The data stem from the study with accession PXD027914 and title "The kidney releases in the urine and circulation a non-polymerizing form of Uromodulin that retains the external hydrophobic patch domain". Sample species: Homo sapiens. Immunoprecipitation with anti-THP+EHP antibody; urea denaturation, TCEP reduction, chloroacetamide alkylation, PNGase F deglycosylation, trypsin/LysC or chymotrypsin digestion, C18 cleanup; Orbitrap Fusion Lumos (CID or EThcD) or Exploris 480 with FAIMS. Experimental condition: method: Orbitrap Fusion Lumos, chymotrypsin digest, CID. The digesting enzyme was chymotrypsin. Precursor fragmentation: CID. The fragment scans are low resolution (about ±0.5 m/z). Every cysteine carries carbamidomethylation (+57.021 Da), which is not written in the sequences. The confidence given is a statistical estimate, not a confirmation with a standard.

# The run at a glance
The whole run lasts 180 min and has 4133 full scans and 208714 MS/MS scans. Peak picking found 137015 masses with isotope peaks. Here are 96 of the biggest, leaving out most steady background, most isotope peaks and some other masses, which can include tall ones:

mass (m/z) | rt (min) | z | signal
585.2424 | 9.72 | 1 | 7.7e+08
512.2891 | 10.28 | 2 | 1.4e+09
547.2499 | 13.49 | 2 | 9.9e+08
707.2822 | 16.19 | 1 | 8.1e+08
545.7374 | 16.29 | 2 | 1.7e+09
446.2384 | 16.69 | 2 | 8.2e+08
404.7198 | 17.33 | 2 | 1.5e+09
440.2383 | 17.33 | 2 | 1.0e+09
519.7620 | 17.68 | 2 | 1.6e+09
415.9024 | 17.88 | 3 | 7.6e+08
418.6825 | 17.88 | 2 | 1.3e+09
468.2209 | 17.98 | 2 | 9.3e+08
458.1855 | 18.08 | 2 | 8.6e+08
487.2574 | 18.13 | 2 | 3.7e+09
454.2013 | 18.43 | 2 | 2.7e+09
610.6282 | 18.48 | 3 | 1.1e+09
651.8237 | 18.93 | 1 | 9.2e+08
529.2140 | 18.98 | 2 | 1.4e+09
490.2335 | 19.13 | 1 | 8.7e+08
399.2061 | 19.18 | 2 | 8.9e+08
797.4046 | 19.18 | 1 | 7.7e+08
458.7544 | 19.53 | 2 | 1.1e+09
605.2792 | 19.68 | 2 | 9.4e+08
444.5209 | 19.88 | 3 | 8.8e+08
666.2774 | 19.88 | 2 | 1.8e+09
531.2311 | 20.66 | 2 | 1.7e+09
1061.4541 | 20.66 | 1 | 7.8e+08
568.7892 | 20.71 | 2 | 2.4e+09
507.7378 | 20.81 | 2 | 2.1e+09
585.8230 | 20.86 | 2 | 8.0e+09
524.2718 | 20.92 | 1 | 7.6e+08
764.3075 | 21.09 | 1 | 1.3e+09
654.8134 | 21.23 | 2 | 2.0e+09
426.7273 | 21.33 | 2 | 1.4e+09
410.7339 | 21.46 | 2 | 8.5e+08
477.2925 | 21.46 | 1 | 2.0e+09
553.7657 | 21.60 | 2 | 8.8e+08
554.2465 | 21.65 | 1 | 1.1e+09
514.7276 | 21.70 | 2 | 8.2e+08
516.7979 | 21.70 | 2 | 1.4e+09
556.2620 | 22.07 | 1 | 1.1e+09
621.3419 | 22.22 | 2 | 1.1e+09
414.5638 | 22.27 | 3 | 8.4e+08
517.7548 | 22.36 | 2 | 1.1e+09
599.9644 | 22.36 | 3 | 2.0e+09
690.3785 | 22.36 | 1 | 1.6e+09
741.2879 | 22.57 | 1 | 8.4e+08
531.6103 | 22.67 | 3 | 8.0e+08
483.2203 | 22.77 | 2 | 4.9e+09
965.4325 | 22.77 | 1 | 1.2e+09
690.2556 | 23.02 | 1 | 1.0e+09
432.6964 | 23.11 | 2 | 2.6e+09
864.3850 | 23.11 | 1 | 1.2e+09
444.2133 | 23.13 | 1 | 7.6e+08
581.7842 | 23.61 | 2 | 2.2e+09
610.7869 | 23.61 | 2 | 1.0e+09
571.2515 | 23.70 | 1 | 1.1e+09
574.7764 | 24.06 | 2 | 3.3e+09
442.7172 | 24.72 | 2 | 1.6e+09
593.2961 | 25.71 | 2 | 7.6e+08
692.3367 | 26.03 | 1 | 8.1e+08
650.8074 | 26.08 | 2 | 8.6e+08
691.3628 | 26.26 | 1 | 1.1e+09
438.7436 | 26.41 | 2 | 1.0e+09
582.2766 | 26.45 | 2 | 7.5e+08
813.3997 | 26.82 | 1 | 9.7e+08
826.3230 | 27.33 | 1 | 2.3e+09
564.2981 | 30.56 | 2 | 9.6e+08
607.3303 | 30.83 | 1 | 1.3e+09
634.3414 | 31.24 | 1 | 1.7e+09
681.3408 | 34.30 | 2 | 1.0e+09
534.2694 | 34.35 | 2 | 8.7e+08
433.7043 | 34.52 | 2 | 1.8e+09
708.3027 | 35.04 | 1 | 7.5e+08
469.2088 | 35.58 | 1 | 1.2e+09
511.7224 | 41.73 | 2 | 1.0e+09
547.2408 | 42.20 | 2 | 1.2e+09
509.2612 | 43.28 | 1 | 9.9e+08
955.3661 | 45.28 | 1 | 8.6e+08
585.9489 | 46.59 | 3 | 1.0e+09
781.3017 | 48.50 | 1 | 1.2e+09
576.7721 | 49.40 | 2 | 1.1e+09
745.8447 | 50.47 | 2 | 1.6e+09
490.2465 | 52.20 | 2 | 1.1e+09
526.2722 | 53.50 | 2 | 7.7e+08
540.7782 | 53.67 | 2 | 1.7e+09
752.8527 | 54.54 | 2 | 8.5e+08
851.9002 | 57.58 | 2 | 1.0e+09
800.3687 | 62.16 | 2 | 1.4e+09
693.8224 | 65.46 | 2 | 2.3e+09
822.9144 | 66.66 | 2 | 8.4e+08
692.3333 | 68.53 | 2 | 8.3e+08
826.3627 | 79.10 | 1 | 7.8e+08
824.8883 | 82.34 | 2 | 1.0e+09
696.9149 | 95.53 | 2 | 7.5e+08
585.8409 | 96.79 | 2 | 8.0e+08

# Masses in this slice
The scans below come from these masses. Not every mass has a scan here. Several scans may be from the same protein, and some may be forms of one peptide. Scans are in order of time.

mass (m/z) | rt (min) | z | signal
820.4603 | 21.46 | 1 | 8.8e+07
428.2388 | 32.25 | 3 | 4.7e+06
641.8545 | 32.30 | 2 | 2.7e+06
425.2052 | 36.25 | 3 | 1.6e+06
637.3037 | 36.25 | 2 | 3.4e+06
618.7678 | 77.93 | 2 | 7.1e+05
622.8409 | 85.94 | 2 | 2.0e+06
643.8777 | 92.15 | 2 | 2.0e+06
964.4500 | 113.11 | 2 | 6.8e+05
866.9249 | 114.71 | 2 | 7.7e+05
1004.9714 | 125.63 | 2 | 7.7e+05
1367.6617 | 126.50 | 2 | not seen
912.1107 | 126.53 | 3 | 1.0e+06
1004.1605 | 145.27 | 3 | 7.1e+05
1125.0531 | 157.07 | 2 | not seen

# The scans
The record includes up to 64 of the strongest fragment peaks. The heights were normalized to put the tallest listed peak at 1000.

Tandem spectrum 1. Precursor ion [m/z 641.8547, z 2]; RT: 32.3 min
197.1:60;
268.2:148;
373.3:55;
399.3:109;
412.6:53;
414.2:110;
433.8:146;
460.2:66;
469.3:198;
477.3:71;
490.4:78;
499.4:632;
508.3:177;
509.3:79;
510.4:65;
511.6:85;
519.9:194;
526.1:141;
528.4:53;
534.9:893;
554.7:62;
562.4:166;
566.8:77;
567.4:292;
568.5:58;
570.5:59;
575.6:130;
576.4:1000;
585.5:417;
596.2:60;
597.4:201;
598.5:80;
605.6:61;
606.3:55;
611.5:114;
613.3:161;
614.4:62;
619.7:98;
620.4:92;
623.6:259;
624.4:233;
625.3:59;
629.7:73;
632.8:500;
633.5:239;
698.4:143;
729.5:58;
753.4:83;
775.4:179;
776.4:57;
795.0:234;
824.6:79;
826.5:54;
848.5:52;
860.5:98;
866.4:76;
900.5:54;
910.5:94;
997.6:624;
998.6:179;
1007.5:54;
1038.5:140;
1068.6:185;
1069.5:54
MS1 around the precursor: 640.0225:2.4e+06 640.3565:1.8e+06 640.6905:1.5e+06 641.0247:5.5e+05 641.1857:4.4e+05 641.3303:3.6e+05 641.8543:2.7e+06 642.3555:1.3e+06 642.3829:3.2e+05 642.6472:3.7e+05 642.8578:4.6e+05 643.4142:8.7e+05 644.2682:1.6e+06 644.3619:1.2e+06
Candidates, best first:
1. ITAPSN[Deamidated]TSHKLL	almost certain, 98%
Source protein: Protocadherin-1 (PCDH1, Q08174)
Identified fragments:
| m/z | ion |
|---|---|
| 373.3 | y3 +KLL |
| 597.4 | y5 +SH |
| 698.4 | y6 +T |
| 900.5 | y8 +SN[Deamidated] |
| 997.6 | y9 +P |
| 499.4 | y9^2 |
| 1068.6 | y10 +A |
| 534.9 | y10^2 |
| 585.5 | y11^2 +T |
| 910.5 | b9 |
| 1038.5 | b10 +K |
| 519.9 | b10^2 |
| 197.1 | b2-H2O |
| 268.2 | b3-H2O |
| 576.4 | b11^2 or y11-H2O^2 |
| 632.8 | parent-H2O^2 |
| 598.5 | y5+i |
| 998.6 | y9+i |
| 1069.5 | y10+i |

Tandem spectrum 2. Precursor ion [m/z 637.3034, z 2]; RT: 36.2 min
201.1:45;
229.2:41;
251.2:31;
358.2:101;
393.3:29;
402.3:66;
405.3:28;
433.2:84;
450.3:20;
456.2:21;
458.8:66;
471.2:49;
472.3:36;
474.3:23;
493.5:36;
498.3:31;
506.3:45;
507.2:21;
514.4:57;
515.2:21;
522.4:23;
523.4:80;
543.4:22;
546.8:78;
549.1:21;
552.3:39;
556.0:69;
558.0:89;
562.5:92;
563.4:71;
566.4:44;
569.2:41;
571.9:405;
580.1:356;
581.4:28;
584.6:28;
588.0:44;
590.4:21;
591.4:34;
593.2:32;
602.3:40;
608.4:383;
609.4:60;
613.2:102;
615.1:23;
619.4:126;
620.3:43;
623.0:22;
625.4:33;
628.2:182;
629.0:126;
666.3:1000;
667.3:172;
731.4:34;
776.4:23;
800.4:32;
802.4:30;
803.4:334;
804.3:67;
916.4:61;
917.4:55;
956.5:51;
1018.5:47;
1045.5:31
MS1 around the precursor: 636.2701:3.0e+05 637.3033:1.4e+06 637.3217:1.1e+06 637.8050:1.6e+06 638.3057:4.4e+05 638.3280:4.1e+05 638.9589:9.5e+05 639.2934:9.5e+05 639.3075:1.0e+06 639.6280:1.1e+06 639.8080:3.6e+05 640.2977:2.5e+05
Candidates, best first:
1. DLELHPACRY	almost certain, 99%
Source protein: Procollagen C-endopeptidase enhancer 1 (PCOLCE, Q15113)
Identified fragments:
| m/z | ion |
|---|---|
| 498.3 | y3 +CRY |
| 569.2 | y4 +A |
| 666.3 | y5 +P |
| 803.4 | y6 +H |
| 916.4 | y7 +L |
| 1045.5 | y8 +E |
| 523.4 | y8^2 |
| 580.1 | y9^2 +L |
| 229.2 | b2 +DL |
| 358.2 | b3 +E |
| 471.2 | b4 +L |
| 608.4 | b5 +H |
| 776.4 | b7 +PA |
| 552.3 | y4-NH3 |
| 590.4 | b5-H2O |
| 201.1 | a2 |
| 628.2 | parent-H2O^2 |
| 609.4 | b5+i |
| 667.3 | y5+i |
| 804.3 | y6+i |

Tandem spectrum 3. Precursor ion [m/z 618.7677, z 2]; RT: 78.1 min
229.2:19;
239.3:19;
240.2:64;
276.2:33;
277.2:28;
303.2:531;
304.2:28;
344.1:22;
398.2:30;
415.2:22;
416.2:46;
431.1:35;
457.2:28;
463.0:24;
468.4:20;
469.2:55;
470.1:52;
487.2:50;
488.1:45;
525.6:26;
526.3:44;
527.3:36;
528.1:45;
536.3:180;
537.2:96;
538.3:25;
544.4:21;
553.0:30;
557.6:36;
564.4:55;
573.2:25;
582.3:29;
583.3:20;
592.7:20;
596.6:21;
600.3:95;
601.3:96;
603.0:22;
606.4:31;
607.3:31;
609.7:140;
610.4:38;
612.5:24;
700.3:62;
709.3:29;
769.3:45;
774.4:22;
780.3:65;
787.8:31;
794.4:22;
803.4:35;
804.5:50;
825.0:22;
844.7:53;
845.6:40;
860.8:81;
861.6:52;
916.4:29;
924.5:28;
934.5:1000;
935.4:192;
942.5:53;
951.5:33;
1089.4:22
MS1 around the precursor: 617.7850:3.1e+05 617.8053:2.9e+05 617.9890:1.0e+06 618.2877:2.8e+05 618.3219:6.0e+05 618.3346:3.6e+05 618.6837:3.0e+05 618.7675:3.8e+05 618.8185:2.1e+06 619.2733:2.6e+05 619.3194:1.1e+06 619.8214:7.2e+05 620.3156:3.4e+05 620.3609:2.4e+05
Candidates, best first:
1. DIDIAGDPEYE	more likely than not, 80%
2. something else	less likely, 20%
Source protein: Protocadherin-1 (PCDH1, Q08174), if the peptide is right
Identified fragments:
| m/z | ion |
|---|---|
| 709.3 | y6 |
| 229.2 | b2 +DI |
| 344.1 | b3 +D |
| 457.2 | b4 +I |
| 700.3 | b7 +AGD |
| 1089.4 | b10 +PEY |
| 609.7 | parent-H2O^2 |

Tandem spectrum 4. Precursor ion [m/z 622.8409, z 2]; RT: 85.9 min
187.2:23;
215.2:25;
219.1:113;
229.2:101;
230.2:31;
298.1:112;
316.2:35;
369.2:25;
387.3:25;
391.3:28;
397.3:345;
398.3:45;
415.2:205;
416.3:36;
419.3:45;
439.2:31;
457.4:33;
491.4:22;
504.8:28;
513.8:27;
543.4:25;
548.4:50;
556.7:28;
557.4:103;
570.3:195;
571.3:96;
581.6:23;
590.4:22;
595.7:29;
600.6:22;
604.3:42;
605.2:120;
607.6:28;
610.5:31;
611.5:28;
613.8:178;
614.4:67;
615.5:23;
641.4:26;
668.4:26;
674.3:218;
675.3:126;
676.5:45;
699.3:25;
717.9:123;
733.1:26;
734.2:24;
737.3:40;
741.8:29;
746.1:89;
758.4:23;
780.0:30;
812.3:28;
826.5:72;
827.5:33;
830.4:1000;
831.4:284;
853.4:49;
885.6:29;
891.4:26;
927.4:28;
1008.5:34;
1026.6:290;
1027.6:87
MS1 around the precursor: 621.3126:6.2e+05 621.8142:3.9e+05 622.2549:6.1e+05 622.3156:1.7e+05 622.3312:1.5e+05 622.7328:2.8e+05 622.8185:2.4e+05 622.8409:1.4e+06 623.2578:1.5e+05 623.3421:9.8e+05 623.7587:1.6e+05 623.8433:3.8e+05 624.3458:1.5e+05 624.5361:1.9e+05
Candidates, best first:
1. TITVPEGQTVSL	almost certain, 99%
Source protein: Procollagen C-endopeptidase enhancer 1 (PCOLCE, Q15113)
Identified fragments:
| m/z | ion |
|---|---|
| 219.1 | y2 +SL |
| 419.3 | y4 +TV |
| 604.3 | y6 +GQ |
| 830.4 | y8 +PE |
| 215.2 | b2 +TI |
| 316.2 | b3 +T |
| 415.2 | b4 +V |
| 641.4 | b6 +PE |
| 826.5 | b8 +GQ |
| 927.4 | b9 +T |
| 1026.6 | b10 +V |
| 298.1 | b3-H2O |
| 397.3 | b4-H2O |
| 1008.5 | b10-H2O |
| 187.2 | a2 |
| 387.3 | a4 |
| 613.8 | parent-H2O^2 |
| 416.3 | b4+i |
| 827.5 | b8+i |
| 831.4 | y8+i |
| 1027.6 | b10+i |

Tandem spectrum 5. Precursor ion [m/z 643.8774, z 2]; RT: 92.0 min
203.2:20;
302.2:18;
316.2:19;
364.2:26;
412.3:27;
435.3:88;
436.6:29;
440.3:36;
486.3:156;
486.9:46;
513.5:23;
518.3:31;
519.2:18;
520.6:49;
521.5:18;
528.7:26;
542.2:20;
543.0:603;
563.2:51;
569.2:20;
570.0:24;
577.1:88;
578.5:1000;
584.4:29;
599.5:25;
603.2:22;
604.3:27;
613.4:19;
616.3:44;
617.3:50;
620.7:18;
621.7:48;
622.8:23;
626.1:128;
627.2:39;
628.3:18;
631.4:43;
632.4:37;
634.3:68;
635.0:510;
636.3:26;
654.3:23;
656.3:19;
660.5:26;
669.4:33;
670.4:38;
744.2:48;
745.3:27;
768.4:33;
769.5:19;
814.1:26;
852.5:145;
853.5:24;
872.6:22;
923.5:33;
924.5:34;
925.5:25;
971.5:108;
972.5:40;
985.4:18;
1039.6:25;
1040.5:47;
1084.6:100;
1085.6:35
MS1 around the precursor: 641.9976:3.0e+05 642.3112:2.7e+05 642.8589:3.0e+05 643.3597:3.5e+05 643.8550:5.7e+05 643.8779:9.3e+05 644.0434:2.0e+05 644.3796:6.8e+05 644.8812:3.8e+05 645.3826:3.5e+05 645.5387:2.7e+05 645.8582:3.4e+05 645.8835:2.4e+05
Candidates, best first:
1. HIIAPPDQVIAL	almost certain, 99%
Source protein: Procollagen C-endopeptidase enhancer 1 (PCOLCE, Q15113)
Identified fragments:
| m/z | ion |
|---|---|
| 203.2 | y2 +AL |
| 316.2 | y3 +I |
| 852.5 | y8 |
| 923.5 | y9 +A |
| 364.2 | b3 +HII |
| 435.3 | b4 +A |
| 872.6 | b8 |
| 971.5 | b9 +V |
| 486.3 | b9^2 |
| 1084.6 | b10 +I |
| 543.0 | b10^2 |
| 578.5 | b11^2 +A |
| 635.0 | parent-H2O^2 |
| 853.5 | y8+i |
| 972.5 | b9+i |
| 1085.6 | b10+i |

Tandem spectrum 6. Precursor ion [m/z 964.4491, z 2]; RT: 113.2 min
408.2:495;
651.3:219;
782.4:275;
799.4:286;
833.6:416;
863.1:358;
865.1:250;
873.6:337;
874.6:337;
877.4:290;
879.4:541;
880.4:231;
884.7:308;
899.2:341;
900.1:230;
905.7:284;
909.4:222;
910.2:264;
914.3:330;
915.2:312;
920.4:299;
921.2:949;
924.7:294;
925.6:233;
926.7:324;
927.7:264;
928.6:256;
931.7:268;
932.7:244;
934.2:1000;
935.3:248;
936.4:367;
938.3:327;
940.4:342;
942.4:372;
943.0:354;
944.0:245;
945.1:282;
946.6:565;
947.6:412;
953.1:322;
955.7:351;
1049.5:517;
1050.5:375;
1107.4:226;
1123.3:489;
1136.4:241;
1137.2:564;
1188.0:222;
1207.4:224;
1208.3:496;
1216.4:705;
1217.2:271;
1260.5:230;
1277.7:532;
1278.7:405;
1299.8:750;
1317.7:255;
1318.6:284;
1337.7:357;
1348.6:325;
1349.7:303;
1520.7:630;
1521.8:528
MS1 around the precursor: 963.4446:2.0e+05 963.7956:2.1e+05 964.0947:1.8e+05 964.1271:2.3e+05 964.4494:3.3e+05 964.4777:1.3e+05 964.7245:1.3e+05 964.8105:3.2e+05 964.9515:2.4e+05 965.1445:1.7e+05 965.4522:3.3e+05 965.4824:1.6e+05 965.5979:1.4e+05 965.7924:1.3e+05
Candidates, best first:
1. GHSLDTPLDIDIAGDPEY	highly likely, 90%
Source protein: Protocadherin-1 (PCDH1, Q08174)
Identified fragments:
| m/z | ion |
|---|---|
| 408.2 | y3 +PEY |
| 651.3 | y6 +AGD |
| 879.4 | y8 +DI |
| 1107.4 | y10 +DI |
| 1317.7 | y12 +PL |
| 1049.5 | b10 |
| 1277.7 | b12 +DI |
| 1348.6 | b13 +A |
| 1520.7 | b15 +GD |
| 936.4 | b9 or y17^2 |
| 955.7 | parent-H2O^2 |
| 880.4 | y8+i |
| 1050.5 | b10+i |
| 1278.7 | b12+i |
| 1349.7 | b13+i |
| 1521.8 | b15+i |

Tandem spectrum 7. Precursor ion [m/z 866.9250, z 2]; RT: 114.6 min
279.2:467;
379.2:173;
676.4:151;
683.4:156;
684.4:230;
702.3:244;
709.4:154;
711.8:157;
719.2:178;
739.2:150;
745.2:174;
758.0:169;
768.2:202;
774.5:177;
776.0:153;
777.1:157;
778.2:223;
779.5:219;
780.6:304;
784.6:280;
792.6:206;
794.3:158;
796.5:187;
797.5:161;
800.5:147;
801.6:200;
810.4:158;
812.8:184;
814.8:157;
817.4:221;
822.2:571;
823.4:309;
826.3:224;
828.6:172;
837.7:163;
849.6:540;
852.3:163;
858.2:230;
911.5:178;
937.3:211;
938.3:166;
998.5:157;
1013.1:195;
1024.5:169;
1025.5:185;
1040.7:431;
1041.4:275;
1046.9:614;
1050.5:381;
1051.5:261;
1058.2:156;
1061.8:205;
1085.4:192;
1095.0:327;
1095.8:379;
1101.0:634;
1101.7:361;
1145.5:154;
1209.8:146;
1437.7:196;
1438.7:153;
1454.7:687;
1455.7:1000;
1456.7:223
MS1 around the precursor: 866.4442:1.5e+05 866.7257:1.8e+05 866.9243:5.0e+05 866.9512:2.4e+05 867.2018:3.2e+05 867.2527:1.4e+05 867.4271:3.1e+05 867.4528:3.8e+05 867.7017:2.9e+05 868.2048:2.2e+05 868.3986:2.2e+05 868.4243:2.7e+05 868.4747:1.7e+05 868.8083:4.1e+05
Candidates, best first:
1. VGVTINVLDENDNAPY	highly likely, 90%
Source protein: Protocadherin-1 (PCDH1, Q08174)
Identified fragments:
| m/z | ion |
|---|---|
| 279.2 | y2 +PY |
| 937.3 | y8 |
| 1050.5 | y9 +L |
| 683.4 | b7 |
| 796.5 | b8 +L |
| 911.5 | b9 +D |
| 1040.7 | b10 +E |
| 1454.7 | b14 |
| 779.5 | b8-NH3 |
| 1437.7 | b14-NH3 |
| 858.2 | parent-H2O^2 |
| 1051.5 | y9+i |
| 1438.7 | b14-NH3+i |

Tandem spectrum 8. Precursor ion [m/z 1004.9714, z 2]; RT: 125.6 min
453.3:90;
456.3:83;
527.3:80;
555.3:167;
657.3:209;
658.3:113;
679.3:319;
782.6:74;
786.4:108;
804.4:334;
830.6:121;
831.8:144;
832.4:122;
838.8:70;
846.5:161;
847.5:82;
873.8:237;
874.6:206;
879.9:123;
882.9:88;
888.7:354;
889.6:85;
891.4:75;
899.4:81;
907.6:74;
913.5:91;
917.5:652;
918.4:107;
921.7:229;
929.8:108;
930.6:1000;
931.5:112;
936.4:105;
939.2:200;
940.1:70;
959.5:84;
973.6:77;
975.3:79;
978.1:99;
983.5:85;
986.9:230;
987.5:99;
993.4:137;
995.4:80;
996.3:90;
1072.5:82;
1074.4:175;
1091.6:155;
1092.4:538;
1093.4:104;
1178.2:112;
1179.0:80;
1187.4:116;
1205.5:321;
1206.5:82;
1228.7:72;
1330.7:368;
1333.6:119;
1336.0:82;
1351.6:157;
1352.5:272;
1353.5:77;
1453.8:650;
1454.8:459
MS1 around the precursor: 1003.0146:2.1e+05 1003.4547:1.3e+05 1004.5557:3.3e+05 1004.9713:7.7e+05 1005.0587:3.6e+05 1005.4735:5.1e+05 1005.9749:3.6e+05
Candidates, best first:
1. SVEQDN[Deamidated]GDFVIQN[Deamidated]GTGTIL	more likely than not, 70%
2. SVEQ[Deamidated]DNGDFVIQN[Deamidated]GTGTIL	less likely, 5%
3. something else	less likely, 25%
The peaks do not settle the modification site.
Source protein: Protocadherin-1 (PCDH1, Q08174), if the peptide is right
Identified fragments (first sequence):
| m/z | ion |
|---|---|
| 804.4 | y8 |
| 917.5 | y9 +I |
| 993.4 | b9 |
| 1092.4 | b10 +V |
| 1205.5 | b11 +I |
| 1333.6 | b12 +Q |
| 786.4 | y8-H2O |
| 899.4 | y9-H2O |
| 657.3 | b6-NH3 |
| 975.3 | b9-H2O |
| 1074.4 | b10-H2O |
| 1187.4 | b11-H2O |
| 996.3 | parent-H2O^2 |
| 918.4 | y9+i |
| 1093.4 | b10+i |
| 1206.5 | b11+i |

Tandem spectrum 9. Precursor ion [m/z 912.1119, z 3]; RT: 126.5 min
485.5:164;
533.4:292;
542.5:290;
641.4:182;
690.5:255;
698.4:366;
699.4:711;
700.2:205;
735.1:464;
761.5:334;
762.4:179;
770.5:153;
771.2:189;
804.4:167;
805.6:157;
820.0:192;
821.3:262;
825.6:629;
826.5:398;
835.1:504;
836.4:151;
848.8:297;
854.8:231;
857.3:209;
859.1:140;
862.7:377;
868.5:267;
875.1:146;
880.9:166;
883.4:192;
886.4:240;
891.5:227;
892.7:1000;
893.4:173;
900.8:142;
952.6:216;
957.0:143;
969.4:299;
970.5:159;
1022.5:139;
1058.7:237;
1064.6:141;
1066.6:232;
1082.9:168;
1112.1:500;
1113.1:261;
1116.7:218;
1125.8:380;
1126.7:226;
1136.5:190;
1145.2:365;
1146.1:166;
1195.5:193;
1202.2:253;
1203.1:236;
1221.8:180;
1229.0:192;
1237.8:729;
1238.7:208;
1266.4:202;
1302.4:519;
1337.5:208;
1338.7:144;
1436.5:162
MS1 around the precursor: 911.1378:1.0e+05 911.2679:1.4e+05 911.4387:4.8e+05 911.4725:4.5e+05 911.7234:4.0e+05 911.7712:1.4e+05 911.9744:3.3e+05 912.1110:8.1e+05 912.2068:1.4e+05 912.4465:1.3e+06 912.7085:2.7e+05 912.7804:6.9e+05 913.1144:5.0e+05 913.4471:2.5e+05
Candidates, best first:
1. TPQTRLGETVSQVAAEDFDSGVNAEL	almost certain, 99%
Source protein: Protocadherin-1 (PCDH1, Q08174)
Identified fragments:
| m/z | ion |
|---|---|
| 804.4 | y8 |
| 1066.6 | y10 +DF |
| 1195.5 | y11 +E |
| 1266.4 | y12 +A |
| 1337.5 | y13 +A |
| 1436.5 | y14 +V |
| 883.4 | b8 |
| 542.5 | b10^2 +TV |
| 699.4 | b13^2 +SQV |
| 735.1 | b14^2 +A |
| 770.5 | b15^2 +A |
| 835.1 | b16^2 +E |
| 892.7 | b17^2 +D |
| 1145.2 | b22^2 |
| 1202.2 | b23^2 +N |
| 1237.8 | b24^2 +A |
| 1302.4 | b25^2 +E |
| 690.5 | b13-H2O^2 |
| 761.5 | b15-H2O^2 |
| 957.0 | b18-H2O^2 |

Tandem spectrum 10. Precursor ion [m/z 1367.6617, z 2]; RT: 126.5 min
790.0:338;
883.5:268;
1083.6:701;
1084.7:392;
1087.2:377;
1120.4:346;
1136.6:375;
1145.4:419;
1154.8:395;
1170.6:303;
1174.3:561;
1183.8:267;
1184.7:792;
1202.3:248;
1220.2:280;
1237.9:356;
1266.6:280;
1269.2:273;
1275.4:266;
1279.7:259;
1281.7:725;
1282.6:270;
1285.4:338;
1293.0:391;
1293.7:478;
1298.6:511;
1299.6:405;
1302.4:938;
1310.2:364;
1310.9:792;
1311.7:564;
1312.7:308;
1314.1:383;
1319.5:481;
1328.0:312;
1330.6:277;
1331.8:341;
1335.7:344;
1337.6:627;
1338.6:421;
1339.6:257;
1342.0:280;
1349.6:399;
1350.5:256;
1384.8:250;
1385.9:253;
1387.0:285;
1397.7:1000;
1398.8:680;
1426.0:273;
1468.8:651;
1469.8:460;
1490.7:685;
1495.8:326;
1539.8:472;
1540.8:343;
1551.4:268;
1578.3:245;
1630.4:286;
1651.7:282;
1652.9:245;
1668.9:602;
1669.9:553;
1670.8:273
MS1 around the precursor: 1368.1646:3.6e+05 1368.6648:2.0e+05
The same neutral mass as scan 9, at another charge and at about the same time. Shared peaks include scan 9's b8, b23^2, y12 and y13.
Candidates, best first:
1. TPQTRLGETVSQVAAEDFDSGVNAEL	highly likely, 90%
Source protein: Protocadherin-1 (PCDH1, Q08174)
Identified fragments:
| m/z | ion |
|---|---|
| 1266.6 | y12 |
| 1337.6 | y13 +A |
| 1651.7 | y16 +SQV |
| 883.5 | b8 |
| 1083.6 | b10 +TV |
| 1170.6 | b11 +S |
| 1298.6 | b12 +Q |
| 1397.7 | b13 +V |
| 1468.8 | b14 +A |
| 1539.8 | b15 +A |
| 1668.9 | b16 +E |
| 1202.3 | b23^2 |
| 1084.7 | b10+i |
| 1299.6 | b12+i |
| 1338.6 | y13+i |
| 1398.8 | b13+i |
| 1469.8 | b14+i |
| 1540.8 | b15+i |
| 1652.9 | y16+i |
| 1669.9 | b16+i |

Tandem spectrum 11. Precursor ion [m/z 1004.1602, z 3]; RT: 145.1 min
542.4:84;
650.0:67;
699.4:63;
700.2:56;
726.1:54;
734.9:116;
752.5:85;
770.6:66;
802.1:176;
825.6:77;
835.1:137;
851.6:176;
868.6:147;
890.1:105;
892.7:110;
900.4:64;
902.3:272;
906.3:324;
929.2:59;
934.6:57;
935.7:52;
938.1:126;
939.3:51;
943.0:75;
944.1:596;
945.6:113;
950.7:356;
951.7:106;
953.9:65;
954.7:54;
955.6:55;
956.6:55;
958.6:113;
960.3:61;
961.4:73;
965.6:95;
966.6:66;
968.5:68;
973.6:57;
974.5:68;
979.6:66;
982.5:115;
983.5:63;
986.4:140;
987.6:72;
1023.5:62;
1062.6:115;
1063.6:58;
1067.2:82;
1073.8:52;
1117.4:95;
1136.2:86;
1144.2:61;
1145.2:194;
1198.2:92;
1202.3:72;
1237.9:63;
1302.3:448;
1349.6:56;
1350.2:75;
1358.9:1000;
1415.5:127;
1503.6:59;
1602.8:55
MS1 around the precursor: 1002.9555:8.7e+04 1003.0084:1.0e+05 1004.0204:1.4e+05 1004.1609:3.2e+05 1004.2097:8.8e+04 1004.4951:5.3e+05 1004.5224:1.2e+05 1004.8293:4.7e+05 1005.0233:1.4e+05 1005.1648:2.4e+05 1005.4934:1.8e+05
Compared with scan 9, the neutral mass is about 276.14 Da heavier. The peaks in common include scan 9's b14^2, b15^2, b16^2, b17^2, b22^2, b23^2, b24^2 and b25^2.
Candidates, best first:
1. TPQTRLGETVSQVAAEDFDSGVNAELIY	almost certain, 99%
Source protein: Protocadherin-1 (PCDH1, Q08174)
Identified fragments:
| m/z | ion |
|---|---|
| 965.6 | y9 |
| 542.4 | b10^2 |
| 650.0 | b12^2 +SQ |
| 699.4 | b13^2 +V |
| 734.9 | b14^2 +A |
| 770.6 | b15^2 +A |
| 835.1 | b16^2 +E |
| 892.7 | b17^2 +D |
| 1023.5 | b19^2 +FD |
| 1067.2 | b20^2 +S |
| 1145.2 | b22^2 +GV |
| 1202.3 | b23^2 +N |
| 1237.9 | b24^2 +A |
| 1302.3 | b25^2 +E |
| 1358.9 | b26^2 +L |
| 1415.5 | b27^2 +I |
| 1062.6 | y10-H2O |
| 1136.2 | b22-H2O^2 |
| 1063.6 | y10-H2O+i |

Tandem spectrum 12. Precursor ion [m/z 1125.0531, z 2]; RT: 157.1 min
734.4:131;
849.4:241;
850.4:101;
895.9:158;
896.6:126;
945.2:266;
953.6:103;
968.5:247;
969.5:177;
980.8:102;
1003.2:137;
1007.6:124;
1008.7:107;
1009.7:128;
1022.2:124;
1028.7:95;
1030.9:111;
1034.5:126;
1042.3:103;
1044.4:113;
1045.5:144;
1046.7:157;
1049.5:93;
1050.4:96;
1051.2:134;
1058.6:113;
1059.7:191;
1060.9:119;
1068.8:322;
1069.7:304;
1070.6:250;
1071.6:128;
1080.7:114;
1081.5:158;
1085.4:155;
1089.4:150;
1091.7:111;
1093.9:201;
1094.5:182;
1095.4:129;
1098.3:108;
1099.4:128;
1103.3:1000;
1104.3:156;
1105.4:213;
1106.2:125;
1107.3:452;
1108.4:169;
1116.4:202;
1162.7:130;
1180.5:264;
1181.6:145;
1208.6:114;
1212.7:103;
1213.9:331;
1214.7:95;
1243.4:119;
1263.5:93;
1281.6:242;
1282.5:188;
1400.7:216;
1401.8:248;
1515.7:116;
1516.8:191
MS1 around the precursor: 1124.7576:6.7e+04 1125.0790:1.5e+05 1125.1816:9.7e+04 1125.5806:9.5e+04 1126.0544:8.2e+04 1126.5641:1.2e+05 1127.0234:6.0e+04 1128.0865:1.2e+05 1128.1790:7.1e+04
Candidates, best first:
1. SFDVDGLDPSFTPATGTPVVGGL	about even, 60%
2. something else	about even, 40%
Source protein: Arginase-1 (ARG1, P05089), if the peptide is right
Identified fragments:
| m/z | ion |
|---|---|
| 968.5 | y11 |
| 1400.7 | y15 |
| 1515.7 | y16 +D |
| 734.4 | b7 |
| 849.4 | b8 +D |
| 1180.5 | b11 +PSF |
| 1281.6 | b12 +T |
| 1263.5 | b12-H2O |
| 850.4 | b8+i |
| 969.5 | y11+i |
| 1181.6 | b11+i |
| 1282.5 | b12+i |

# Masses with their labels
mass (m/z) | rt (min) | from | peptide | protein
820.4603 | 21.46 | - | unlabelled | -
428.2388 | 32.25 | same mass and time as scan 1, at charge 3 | ITAPSN[Deamidated]TSHKLL | PCDH1
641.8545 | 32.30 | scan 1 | ITAPSN[Deamidated]TSHKLL | PCDH1
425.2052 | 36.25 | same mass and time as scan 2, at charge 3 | DLELHPACRY | PCOLCE
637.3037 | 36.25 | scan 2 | DLELHPACRY | PCOLCE
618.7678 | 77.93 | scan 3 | DIDIAGDPEYE (uncertain) | PCDH1, if the peptide is right
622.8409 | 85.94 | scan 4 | TITVPEGQTVSL | PCOLCE
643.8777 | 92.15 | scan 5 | HIIAPPDQVIAL | PCOLCE
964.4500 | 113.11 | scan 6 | GHSLDTPLDIDIAGDPEY | PCDH1
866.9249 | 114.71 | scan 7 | VGVTINVLDENDNAPY | PCDH1
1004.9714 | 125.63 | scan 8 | SVEQDN[Deamidated]GDFVIQN[Deamidated]GTGTIL (uncertain) | PCDH1, if the peptide is right
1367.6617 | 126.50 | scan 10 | TPQTRLGETVSQVAAEDFDSGVNAEL | PCDH1
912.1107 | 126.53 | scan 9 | TPQTRLGETVSQVAAEDFDSGVNAEL | PCDH1
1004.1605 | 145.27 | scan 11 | TPQTRLGETVSQVAAEDFDSGVNAELIY | PCDH1
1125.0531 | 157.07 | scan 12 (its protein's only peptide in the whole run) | SFDVDGLDPSFTPATGTPVVGGL (uncertain) | ARG1, if the peptide is right (rests on one peptide)

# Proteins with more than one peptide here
- Scans 1, 6, 7, 9, 10 and 11: 5 peptides of Protocadherin-1 (PCDH1, Q08174). These scans cover residues 699-754 and 827-844 of its 1060 residues. Scans 3 and 8 may belong here too.
- Scans 2, 4 and 5: 3 peptides of Procollagen C-endopeptidase enhancer 1 (PCOLCE, Q15113). These scans cover residues 66-77, 83-92 and 189-200 of its 449 residues.